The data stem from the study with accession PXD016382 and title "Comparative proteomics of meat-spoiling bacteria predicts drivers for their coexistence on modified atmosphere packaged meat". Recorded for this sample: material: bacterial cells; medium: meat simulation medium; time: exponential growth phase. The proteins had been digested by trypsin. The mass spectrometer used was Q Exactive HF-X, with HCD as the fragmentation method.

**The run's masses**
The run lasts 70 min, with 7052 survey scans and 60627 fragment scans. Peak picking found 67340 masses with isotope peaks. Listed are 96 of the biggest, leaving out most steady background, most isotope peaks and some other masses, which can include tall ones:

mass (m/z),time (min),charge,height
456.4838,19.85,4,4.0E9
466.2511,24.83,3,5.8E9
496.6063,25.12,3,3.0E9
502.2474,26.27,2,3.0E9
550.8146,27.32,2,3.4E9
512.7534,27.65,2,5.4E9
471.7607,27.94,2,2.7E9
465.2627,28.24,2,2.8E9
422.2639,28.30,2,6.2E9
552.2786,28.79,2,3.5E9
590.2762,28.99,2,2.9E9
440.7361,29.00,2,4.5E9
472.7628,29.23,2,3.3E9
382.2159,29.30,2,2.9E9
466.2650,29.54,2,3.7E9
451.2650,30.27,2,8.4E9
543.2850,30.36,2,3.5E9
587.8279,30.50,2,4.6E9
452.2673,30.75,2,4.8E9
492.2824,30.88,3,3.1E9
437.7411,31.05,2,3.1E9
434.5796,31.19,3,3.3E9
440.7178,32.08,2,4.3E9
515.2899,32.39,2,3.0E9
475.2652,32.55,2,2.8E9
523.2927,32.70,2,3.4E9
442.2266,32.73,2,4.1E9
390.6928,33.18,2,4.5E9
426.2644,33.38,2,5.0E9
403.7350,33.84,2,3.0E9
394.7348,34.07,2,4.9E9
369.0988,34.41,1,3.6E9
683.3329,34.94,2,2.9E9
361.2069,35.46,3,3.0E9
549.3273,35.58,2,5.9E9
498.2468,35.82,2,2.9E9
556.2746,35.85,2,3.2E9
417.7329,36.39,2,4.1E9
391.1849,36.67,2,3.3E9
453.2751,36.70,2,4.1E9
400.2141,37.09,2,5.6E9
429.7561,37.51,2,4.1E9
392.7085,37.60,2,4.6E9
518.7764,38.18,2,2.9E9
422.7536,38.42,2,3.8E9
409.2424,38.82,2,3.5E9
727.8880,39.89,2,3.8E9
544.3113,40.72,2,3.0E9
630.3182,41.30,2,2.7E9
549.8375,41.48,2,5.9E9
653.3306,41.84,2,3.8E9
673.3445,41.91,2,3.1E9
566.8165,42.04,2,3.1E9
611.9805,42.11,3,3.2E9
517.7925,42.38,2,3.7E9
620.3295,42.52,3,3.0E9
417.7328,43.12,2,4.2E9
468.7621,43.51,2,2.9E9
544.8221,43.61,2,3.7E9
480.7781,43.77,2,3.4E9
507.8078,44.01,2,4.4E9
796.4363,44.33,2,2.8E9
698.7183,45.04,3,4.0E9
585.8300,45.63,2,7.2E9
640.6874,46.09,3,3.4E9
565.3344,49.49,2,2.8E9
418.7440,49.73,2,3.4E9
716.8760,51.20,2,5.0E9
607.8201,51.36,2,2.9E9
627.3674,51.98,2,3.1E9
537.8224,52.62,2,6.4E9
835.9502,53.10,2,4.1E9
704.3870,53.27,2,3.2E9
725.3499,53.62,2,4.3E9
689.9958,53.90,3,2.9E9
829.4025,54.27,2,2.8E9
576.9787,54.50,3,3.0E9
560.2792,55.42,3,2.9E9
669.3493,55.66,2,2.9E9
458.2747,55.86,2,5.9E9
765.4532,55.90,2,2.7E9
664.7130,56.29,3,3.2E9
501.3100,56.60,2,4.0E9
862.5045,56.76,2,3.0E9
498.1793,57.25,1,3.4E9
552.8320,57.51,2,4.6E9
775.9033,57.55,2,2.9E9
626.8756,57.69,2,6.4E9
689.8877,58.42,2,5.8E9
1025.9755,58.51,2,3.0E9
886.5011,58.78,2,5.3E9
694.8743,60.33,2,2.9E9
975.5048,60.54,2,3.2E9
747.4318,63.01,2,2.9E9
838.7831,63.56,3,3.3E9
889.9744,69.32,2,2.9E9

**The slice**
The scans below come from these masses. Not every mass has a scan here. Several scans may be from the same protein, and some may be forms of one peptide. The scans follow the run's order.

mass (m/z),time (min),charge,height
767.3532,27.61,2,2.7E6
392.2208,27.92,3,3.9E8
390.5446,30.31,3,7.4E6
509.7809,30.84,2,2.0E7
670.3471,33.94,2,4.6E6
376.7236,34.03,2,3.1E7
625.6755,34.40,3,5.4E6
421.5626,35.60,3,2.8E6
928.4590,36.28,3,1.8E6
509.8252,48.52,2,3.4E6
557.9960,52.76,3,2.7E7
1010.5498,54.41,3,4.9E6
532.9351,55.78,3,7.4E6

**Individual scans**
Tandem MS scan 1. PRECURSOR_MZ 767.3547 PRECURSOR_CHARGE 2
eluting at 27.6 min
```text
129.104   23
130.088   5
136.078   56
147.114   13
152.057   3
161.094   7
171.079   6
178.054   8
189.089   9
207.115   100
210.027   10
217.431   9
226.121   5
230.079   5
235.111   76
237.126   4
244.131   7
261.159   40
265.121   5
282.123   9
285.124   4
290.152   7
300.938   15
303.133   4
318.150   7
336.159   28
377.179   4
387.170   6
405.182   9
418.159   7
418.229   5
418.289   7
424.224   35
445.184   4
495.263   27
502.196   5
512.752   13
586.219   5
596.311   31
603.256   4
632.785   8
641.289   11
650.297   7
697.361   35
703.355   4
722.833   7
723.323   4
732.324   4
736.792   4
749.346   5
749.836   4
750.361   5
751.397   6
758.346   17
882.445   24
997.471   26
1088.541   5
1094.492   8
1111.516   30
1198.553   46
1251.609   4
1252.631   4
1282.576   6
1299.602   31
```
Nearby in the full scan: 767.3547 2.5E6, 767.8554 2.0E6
Candidate peptides: {"AYTSNDNATTAYNK": "very high, 99%"}
Marked peaks:
```text
129.104   23 y1-H2O
130.088   5 y1-NH3
136.078   56 immonium Y
147.114   13 y1
152.057   3 ?
161.094   7 internal TS-CO
171.079   6 internal TS-H2O
178.054   8 ?
189.089   9 internal TS
207.115   100 a2
210.027   10 ?
217.431   9 ?
226.121   5 ?
230.079   5 internal ND
235.111   76 b2
237.126   4 internal YT-CO
244.131   7 y2-NH3
261.159   40 y2
265.121   5 internal YT
282.123   9 ?
285.124   4 internal TSN-H2O
290.152   7 ?
300.938   15 ?
303.133   4 internal TSN
318.150   7 b3-H2O
336.159   28 b3
377.179   4 ?
387.170   6 ?
405.182   9 b4-H2O
418.159   7 internal TSND
418.229   5 ?
418.289   7 ?
424.224   35 y3
445.184   4 ?
495.263   27 y4
502.196   5 ?
512.752   13 ?
586.219   5 ?
596.311   31 y5
603.256   4 ?
632.785   8 ?
641.289   11 ?
650.297   7 y12++
697.361   35 y6
703.355   4 ?
722.833   7 y13-H2O++
723.323   4 y13-NH3++
732.324   4 ?
736.792   4 ?
749.346   5 ?
749.836   4 ?
750.361   5 ?
751.397   6 ?
758.346   17 p-H2O++
882.445   24 y8
997.471   26 y9
1088.541   5 ?
1094.492   8 y10-NH3
1111.516   30 y10
1198.553   46 y11
1251.609   4 ?
1252.631   4 ?
1282.576   6 y12-NH3
1299.602   31 y12
```

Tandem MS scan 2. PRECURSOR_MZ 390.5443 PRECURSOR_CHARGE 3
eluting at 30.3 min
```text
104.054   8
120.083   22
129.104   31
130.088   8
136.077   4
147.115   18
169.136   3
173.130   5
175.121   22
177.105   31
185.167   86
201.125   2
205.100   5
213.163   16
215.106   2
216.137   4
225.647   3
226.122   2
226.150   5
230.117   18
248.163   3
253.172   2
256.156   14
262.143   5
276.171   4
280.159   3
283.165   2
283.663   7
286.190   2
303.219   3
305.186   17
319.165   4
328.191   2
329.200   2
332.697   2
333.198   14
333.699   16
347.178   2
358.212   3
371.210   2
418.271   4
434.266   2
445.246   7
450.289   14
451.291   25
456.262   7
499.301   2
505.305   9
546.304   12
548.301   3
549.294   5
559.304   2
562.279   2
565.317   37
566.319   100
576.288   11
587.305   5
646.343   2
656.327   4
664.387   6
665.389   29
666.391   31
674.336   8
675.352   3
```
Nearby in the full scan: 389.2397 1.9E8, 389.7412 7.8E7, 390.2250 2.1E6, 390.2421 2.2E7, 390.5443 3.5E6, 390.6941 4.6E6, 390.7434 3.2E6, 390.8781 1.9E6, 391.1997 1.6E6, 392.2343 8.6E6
Candidate peptides: unidentified

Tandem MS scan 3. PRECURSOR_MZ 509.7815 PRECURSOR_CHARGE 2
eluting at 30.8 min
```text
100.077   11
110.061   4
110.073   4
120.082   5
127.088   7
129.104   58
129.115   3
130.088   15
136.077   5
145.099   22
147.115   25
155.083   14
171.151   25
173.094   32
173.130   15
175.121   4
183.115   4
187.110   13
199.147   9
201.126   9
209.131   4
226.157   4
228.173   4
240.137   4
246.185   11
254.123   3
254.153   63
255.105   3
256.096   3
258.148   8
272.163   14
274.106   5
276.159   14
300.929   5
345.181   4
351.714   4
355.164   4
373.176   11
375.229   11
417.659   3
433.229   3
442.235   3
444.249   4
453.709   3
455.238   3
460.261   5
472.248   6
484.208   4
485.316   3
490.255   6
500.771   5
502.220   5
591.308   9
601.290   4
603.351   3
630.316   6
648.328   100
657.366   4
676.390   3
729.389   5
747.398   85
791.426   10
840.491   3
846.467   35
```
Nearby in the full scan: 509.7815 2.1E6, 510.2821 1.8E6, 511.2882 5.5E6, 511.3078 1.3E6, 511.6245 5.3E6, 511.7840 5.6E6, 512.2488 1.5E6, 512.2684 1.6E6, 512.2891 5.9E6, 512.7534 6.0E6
Candidate peptides: {"ATVVGTDVEK": "very high, 99%"}
Marked peaks:
```text
100.077   11 ?
110.061   4 ?
110.073   4 ?
120.082   5 ?
127.088   7 ?
129.104   58 y1-H2O
129.115   3 ?
130.088   15 y1-NH3
136.077   5 ?
145.099   22 a2
147.115   25 y1
155.083   14 b2-H2O
171.151   25 internal VV-CO
173.094   32 b2
173.130   15 internal TV-CO
175.121   4 ?
183.115   4 internal TV-H2O
187.110   13 ?
199.147   9 internal VV
201.126   9 internal TV
209.131   4 ?
226.157   4 ?
228.173   4 ?
240.137   4 ?
246.185   11 ?
254.123   3 ?
254.153   63 b3-H2O
255.105   3 ?
256.096   3 internal GTD-H2O
258.148   8 y2-H2O
272.163   14 b3
274.106   5 internal GTD
276.159   14 y2
300.929   5 ?
345.181   4 ?
351.714   4 ?
355.164   4 ?
373.176   11 internal VGTD
375.229   11 y3
417.659   3 ?
433.229   3 ?
442.235   3 ?
444.249   4 ?
453.709   3 ?
455.238   3 ?
460.261   5 ?
472.248   6 y4-H2O
484.208   4 ?
485.316   3 ?
490.255   6 y4
500.771   5 p-H2O++
502.220   5 ?
591.308   9 y5
601.290   4 ?
603.351   3 ?
630.316   6 y6-H2O
648.328   100 y6
657.366   4 ?
676.390   3 ?
729.389   5 y7-H2O
747.398   85 y7
791.426   10 ?
840.491   3 ?
846.467   35 y8
```

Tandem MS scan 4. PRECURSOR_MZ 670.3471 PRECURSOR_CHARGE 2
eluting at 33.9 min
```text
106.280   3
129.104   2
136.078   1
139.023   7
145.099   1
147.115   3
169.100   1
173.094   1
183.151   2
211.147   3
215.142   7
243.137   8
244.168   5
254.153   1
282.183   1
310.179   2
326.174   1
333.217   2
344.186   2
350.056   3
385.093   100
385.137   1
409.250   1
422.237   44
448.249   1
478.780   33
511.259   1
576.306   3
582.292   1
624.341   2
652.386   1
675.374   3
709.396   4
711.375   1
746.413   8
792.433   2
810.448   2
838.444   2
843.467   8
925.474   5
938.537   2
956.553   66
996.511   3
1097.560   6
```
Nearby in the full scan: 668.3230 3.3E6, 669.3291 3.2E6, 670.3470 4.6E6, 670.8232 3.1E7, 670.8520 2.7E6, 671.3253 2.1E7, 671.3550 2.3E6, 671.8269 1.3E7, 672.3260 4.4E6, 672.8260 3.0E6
Candidate peptides: {"IETASEGSGVVYK": "high, 90%"}
Marked peaks:
```text
106.280   3 ?
129.104   2 y1-H2O
136.078   1 immonium Y
139.023   7 ?
145.099   1 ?
147.115   3 y1
169.100   1 ?
173.094   1 ?
183.151   2 ?
211.147   3 ?
215.142   7 a2
243.137   8 b2
244.168   5 ?
254.153   1 ?
282.183   1 ?
310.179   2 y2
326.174   1 b3-H2O
333.217   2 ?
344.186   2 b3
350.056   3 ?
385.093   100 ?
385.137   1 ?
409.250   1 y3
422.237   44 ?
448.249   1 ?
478.780   33 ?
511.259   1 ?
576.306   3 ?
582.292   1 ?
624.341   2 ?
652.386   1 ?
675.374   3 ?
709.396   4 y7
711.375   1 ?
746.413   8 ?
792.433   2 ?
810.448   2 ?
838.444   2 y8
843.467   8 ?
925.474   5 y9
938.537   2 ?
956.553   66 ?
996.511   3 y10
1097.560   6 y11
```

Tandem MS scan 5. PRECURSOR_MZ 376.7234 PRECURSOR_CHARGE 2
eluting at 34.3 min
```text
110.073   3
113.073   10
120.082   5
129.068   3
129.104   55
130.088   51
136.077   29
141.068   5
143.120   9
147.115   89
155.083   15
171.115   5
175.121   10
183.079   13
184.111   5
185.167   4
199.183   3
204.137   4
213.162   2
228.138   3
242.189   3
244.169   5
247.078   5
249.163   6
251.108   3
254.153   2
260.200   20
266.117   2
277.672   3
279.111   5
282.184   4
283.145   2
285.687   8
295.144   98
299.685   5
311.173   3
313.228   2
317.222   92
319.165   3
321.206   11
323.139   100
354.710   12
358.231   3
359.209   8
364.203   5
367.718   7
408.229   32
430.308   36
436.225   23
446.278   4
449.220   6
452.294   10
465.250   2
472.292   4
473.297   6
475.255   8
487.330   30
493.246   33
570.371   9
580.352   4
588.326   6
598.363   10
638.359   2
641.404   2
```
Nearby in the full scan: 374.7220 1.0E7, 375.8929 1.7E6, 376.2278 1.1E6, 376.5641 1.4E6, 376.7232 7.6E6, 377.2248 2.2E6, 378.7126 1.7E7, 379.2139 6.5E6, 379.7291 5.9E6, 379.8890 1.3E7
Candidate peptides: none found

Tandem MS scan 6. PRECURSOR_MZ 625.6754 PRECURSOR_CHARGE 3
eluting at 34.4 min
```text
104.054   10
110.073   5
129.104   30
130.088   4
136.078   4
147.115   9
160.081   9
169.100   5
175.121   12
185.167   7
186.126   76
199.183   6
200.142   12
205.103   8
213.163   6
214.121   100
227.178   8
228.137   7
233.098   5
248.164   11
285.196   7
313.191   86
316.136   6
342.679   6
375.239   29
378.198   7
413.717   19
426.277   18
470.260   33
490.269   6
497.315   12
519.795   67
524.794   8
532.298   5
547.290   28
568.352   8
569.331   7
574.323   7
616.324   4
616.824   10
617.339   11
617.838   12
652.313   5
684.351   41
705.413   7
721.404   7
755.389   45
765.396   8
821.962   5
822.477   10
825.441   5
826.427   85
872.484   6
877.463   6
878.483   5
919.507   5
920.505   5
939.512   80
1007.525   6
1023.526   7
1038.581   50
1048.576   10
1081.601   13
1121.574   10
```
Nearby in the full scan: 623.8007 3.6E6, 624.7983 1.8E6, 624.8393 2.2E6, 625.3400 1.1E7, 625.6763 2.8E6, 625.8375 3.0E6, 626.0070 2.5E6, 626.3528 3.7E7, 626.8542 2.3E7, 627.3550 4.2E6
Candidate peptides: none found

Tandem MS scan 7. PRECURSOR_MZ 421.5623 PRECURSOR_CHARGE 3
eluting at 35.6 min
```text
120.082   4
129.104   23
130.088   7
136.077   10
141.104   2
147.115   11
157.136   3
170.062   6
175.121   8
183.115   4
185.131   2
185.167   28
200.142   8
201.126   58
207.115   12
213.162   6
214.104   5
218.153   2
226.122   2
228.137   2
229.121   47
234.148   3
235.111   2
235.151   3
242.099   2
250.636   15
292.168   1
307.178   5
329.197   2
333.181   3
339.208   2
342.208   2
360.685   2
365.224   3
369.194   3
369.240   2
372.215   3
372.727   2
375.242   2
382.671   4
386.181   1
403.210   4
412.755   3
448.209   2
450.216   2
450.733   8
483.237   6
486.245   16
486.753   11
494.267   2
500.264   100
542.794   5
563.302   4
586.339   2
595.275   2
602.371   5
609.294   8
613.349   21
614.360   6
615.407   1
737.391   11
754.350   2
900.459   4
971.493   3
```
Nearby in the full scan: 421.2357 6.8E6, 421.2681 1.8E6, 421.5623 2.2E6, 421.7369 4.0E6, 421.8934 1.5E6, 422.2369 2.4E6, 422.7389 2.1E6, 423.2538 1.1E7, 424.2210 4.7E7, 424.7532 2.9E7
Candidate peptides: none found

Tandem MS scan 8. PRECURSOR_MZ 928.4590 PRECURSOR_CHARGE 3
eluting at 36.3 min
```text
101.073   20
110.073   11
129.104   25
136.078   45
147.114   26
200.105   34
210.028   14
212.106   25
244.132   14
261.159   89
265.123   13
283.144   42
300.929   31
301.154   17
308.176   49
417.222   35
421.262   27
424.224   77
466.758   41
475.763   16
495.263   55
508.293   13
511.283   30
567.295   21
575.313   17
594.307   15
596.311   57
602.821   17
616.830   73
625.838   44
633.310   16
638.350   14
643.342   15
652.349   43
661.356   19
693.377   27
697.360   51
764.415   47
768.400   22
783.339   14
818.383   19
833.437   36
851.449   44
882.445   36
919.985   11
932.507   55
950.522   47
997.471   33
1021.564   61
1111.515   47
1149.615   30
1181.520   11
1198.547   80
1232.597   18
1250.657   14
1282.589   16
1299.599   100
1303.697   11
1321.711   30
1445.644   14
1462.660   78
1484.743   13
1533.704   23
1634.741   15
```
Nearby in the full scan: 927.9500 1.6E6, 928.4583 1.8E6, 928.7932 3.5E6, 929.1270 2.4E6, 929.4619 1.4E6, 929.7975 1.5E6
Compared with scan 1, the neutral mass is about 1249.66 Da heavier. Recurring here: that scan's y4, y5, y6, y8, y9, y10, y11 and y12.
Candidate peptides: {"VAHISGQASVAQTAYTSNDNATTAYNK": "very high, 99%"}
Marked peaks:
```text
101.073   20 immonium Q
110.073   11 immonium H
129.104   25 y1-H2O
136.078   45 immonium Y
147.114   26 y1
200.105   34 internal QA
210.028   14 ?
212.106   25 ?
244.132   14 y2-NH3
261.159   89 y2
265.123   13 internal YT
283.144   42 internal AQT-H2O
300.929   31 ?
301.154   17 internal AQT
308.176   49 b3
417.222   35 b9-H2O++
421.262   27 b4
424.224   77 y3
466.758   41 b10-H2O++
475.763   16 b10++
495.263   55 y4
508.293   13 b5
511.283   30 b11++
567.295   21 ?
575.313   17 b12++
594.307   15 ?
596.311   57 y5
602.821   17 ?
616.830   73 b13-H2O++
625.838   44 b13++
633.310   16 ?
638.350   14 ?
643.342   15 ?
652.349   43 b14-H2O++
661.356   19 b14++
693.377   27 b7
697.360   51 y6
764.415   47 b8
768.400   22 y7
783.339   14 ?
818.383   19 ?
833.437   36 b9-H2O
851.449   44 b9
882.445   36 y8
919.985   11 ?
932.507   55 b10-H2O
950.522   47 b10
997.471   33 y9
1021.564   61 b11
1111.515   47 y10
1149.615   30 b12
1181.520   11 y11-NH3
1198.547   80 y11
1232.597   18 ?
1250.657   14 b13
1282.589   16 ?
1299.599   100 y12
1303.697   11 b14-H2O
1321.711   30 b14
1445.644   14 y13-NH3
1462.660   78 y13
1484.743   13 ?
1533.704   23 y14
1634.741   15 y15
```

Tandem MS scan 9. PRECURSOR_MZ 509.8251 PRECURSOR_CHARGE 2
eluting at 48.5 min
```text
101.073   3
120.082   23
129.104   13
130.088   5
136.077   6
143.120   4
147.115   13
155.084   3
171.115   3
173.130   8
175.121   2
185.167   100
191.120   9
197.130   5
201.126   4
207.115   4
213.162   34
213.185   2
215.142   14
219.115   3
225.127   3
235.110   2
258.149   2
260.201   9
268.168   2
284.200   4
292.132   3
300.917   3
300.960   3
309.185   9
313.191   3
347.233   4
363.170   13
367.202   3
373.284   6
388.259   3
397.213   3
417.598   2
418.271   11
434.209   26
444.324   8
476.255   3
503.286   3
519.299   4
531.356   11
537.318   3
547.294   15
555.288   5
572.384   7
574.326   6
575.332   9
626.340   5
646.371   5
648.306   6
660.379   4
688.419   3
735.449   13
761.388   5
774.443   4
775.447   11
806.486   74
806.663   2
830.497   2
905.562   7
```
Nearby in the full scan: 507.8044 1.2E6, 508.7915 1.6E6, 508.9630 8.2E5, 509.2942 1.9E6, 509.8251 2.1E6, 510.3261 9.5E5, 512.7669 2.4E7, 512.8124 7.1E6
Candidate peptides: {"LVAYQAILK": "very high, 99%"}
Marked peaks:
```text
101.073   3 immonium Q
120.082   23 ?
129.104   13 y1-H2O
130.088   5 y1-NH3
136.077   6 immonium Y
143.120   4 internal VA-CO
147.115   13 y1
155.084   3 ?
171.115   3 internal VA
173.130   8 ?
175.121   2 ?
185.167   100 a2
191.120   9 ?
197.130   5 ?
201.126   4 ?
207.115   4 internal AY-CO
213.162   34 b2
213.185   2 ?
215.142   14 ?
219.115   3 ?
225.127   3 ?
235.110   2 internal AY
258.149   2 ?
260.201   9 y2
268.168   2 ?
284.200   4 b3
292.132   3 internal YQ
300.917   3 ?
300.960   3 ?
309.185   9 ?
313.191   3 internal QAI
347.233   4 ?
363.170   13 internal AYQ
367.202   3 ?
373.284   6 y3
388.259   3 ?
397.213   3 ?
417.598   2 ?
418.271   11 ?
434.209   26 internal AYQA
444.324   8 y4
476.255   3 internal YQAI
503.286   3 ?
519.299   4 ?
531.356   11 ?
537.318   3 ?
547.294   15 ?
555.288   5 ?
572.384   7 y5
574.326   6 ?
575.332   9 ?
626.340   5 ?
646.371   5 ?
648.306   6 ?
660.379   4 ?
688.419   3 ?
735.449   13 y6
761.388   5 ?
774.443   4 ?
775.447   11 ?
806.486   74 y7
806.663   2 ?
830.497   2 ?
905.562   7 y8
```
Likely also present: ELSLADLQK (2+), giving y3 388.259, y4 503.286, y5 574.326, y7 774.443

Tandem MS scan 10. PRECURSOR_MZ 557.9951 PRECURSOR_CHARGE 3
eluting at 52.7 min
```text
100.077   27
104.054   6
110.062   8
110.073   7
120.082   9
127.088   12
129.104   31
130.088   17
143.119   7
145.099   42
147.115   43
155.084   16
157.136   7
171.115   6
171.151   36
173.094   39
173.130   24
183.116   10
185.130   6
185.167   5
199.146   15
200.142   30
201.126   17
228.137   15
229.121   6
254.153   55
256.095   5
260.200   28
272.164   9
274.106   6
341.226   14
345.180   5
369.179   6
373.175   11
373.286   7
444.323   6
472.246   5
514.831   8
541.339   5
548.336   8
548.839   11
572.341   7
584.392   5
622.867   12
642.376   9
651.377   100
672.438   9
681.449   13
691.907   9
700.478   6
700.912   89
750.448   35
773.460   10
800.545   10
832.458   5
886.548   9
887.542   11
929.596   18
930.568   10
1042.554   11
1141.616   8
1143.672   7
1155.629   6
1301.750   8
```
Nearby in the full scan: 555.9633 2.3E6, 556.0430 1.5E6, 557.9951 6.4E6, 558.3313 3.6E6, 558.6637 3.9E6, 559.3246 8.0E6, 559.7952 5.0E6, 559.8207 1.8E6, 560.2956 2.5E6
Relative to scan 3, this peptide measures about 653.42 Da heavier. Recurring here: that scan's b2, b3 and y1. Shifted by that mass: scan 3's y4 to 1143.672 (y10 here), y6 to 1301.750 (y12 here).
Candidate peptides: {"ATVVGTDVEKDIALIK": "moderate, 75%", "ATVVGTDVEKDLALIK": "very low, 20%"}
Marked peaks, assuming the first:
```text
100.077   27 ?
104.054   6 ?
110.062   8 ?
110.073   7 ?
120.082   9 ?
127.088   12 ?
129.104   31 y1-H2O
130.088   17 y1-NH3
143.119   7 ?
145.099   42 a2
147.115   43 y1
155.084   16 b2-H2O
157.136   7 internal IA-CO
171.115   6 ?
171.151   36 internal VV-CO
173.094   39 b2
173.130   24 internal TV-CO
183.116   10 internal TV-H2O
185.130   6 internal IA
185.167   5 ?
199.146   15 internal VV
200.142   30 ?
201.126   17 internal TV
228.137   15 ?
229.121   6 internal VE
254.153   55 b3-H2O
256.095   5 internal GTD-H2O
260.200   28 y2
272.164   9 b3
274.106   6 internal GTD
341.226   14 ?
345.180   5 ?
369.179   6 ?
373.175   11 internal EKD
373.286   7 y3
444.323   6 y4
472.246   5 internal DVEK
514.831   8 y9++
541.339   5 ?
548.336   8 ?
548.839   11 ?
572.341   7 y10++
584.392   5 ?
622.867   12 y11++
642.376   9 y12-H2O++
651.377   100 y12++
672.438   9 y6
681.449   13 ?
691.907   9 y13-H2O++
700.478   6 ?
700.912   89 y13++
750.448   35 y14++
773.460   10 ?
800.545   10 ?
832.458   5 ?
886.548   9 ?
887.542   11 ?
929.596   18 ?
930.568   10 ?
1042.554   11 ?
1141.616   8 ?
1143.672   7 y10
1155.629   6 ?
1301.750   8 y12
```

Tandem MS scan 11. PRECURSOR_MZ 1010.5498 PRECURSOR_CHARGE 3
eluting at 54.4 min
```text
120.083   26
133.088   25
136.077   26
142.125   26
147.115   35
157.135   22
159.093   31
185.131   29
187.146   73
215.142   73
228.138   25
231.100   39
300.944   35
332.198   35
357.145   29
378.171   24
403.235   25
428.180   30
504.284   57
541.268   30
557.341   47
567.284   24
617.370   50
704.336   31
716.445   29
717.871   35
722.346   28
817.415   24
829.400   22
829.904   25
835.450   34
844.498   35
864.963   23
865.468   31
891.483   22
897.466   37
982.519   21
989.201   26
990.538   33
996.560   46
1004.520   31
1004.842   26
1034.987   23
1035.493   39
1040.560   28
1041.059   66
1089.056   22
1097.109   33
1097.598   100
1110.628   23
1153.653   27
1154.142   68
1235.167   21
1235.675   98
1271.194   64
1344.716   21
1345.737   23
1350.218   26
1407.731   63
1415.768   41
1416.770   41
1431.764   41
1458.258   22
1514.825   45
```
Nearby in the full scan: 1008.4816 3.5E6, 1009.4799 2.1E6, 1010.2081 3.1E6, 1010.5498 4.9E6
Candidate peptides: {"ITN(deam)GTAYIITNNHVVANSDALQVITAGGAK via the M+2 peak": "moderate, 65%", "ITNGTAYIITNN(deam)HVVANSDALQVITAGGAK via the M+2 peak": "very low, 10%", "ITNGTAYIITN(deam)NHVVANSDALQVITAGGAK via the M+2 peak": "very low, 10%"}
Marked peaks, assuming the first:
```text
120.083   26 ?
133.088   25 ?
136.077   26 immonium Y
142.125   26 ?
147.115   35 y1
157.135   22 ?
159.093   31 ?
185.131   29 ?
187.146   73 a2
215.142   73 b2
228.138   25 ?
231.100   39 ?
300.944   35 ?
332.198   35 y4
357.145   29 ?
378.171   24 ?
403.235   25 y5
428.180   30 ?
504.284   57 y6
541.268   30 b6-H2O
557.341   47 ?
567.284   24 ?
617.370   50 y7
704.336   31 b7-H2O
716.445   29 y8
717.871   35 ?
722.346   28 b7
817.415   24 b8-H2O
829.400   22 ?
829.904   25 ?
835.450   34 ?
844.498   35 y9
864.963   23 ?
865.468   31 ?
891.483   22 ?
897.466   37 ?
982.519   21 ?
989.201   26 ?
990.538   33 ?
996.560   46 ?
1004.520   31 ?
1004.842   26 ?
1034.987   23 ?
1035.493   39 ?
1040.560   28 y21++
1041.059   66 y21++ isotope
1089.056   22 ?
1097.109   33 y22++
1097.598   100 ?
1110.628   23 ?
1153.653   27 y23++
1154.142   68 ?
1235.167   21 y24++
1235.675   98 y24++ isotope
1271.194   64 ?
1344.716   21 y14
1345.737   23 ?
1350.218   26 ?
1407.731   63 ?
1415.768   41 y15
1416.770   41 y15 isotope
1431.764   41 ?
1458.258   22 ?
1514.825   45 y16
```

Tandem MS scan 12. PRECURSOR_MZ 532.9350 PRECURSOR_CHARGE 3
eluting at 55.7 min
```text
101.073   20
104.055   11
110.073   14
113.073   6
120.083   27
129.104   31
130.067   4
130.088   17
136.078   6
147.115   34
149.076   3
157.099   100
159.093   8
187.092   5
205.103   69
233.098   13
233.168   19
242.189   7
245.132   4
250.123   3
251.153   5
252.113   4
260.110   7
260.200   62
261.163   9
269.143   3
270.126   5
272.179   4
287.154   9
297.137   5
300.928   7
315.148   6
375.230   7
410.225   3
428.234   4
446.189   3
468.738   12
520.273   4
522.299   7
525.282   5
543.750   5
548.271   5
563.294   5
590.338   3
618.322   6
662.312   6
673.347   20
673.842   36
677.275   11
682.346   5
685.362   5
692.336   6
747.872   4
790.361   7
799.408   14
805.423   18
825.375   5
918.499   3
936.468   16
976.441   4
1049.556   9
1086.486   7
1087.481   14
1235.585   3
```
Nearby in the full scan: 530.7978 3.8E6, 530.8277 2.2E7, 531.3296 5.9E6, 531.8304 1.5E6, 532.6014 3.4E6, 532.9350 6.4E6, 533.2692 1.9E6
Candidate peptides: none found

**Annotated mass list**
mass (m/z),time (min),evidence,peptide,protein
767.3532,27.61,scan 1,AYTSNDNATTAYNK,Trypsin-like peptidase domain-containing protein (A0AB35G202)
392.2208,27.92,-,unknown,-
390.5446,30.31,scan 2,unknown,-
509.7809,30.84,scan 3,ATVVGTDVEK,Trypsin-like peptidase domain-containing protein (A0AB35G202)
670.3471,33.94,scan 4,IETASEGSGVVYK,Trypsin-like peptidase domain-containing protein (A0AB35G202)
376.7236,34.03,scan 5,unknown,-
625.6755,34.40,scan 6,unknown,-
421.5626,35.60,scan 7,unknown,-
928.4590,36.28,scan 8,VAHISGQASVAQTAYTSNDNATTAYNK,Trypsin-like peptidase domain-containing protein (A0AB35G202)
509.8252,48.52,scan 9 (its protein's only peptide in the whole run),LVAYQAILK,Sugar transporter (A0AB35FY23) (rests on one peptide)
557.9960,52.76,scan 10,ATVVGTDVEKDIALIK (I or L uncertain),Trypsin-like peptidase domain-containing protein (A0AB35G202)
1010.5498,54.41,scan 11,ITN(deam)GTAYIITNNHVVANSDALQVITAGGAK via the M+2 peak (uncertain),Trypsin-like peptidase domain-containing protein (A0AB35G202)
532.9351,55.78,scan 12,unknown,-

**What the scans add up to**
- Scans 1, 3, 4, 8, 10 and 11: 6 peptides of Trypsin-like peptidase domain-containing protein (KII88_08840, A0AB35G202). These scans cover residues 39-65, 105-147 and 150-165 of its 289 residues.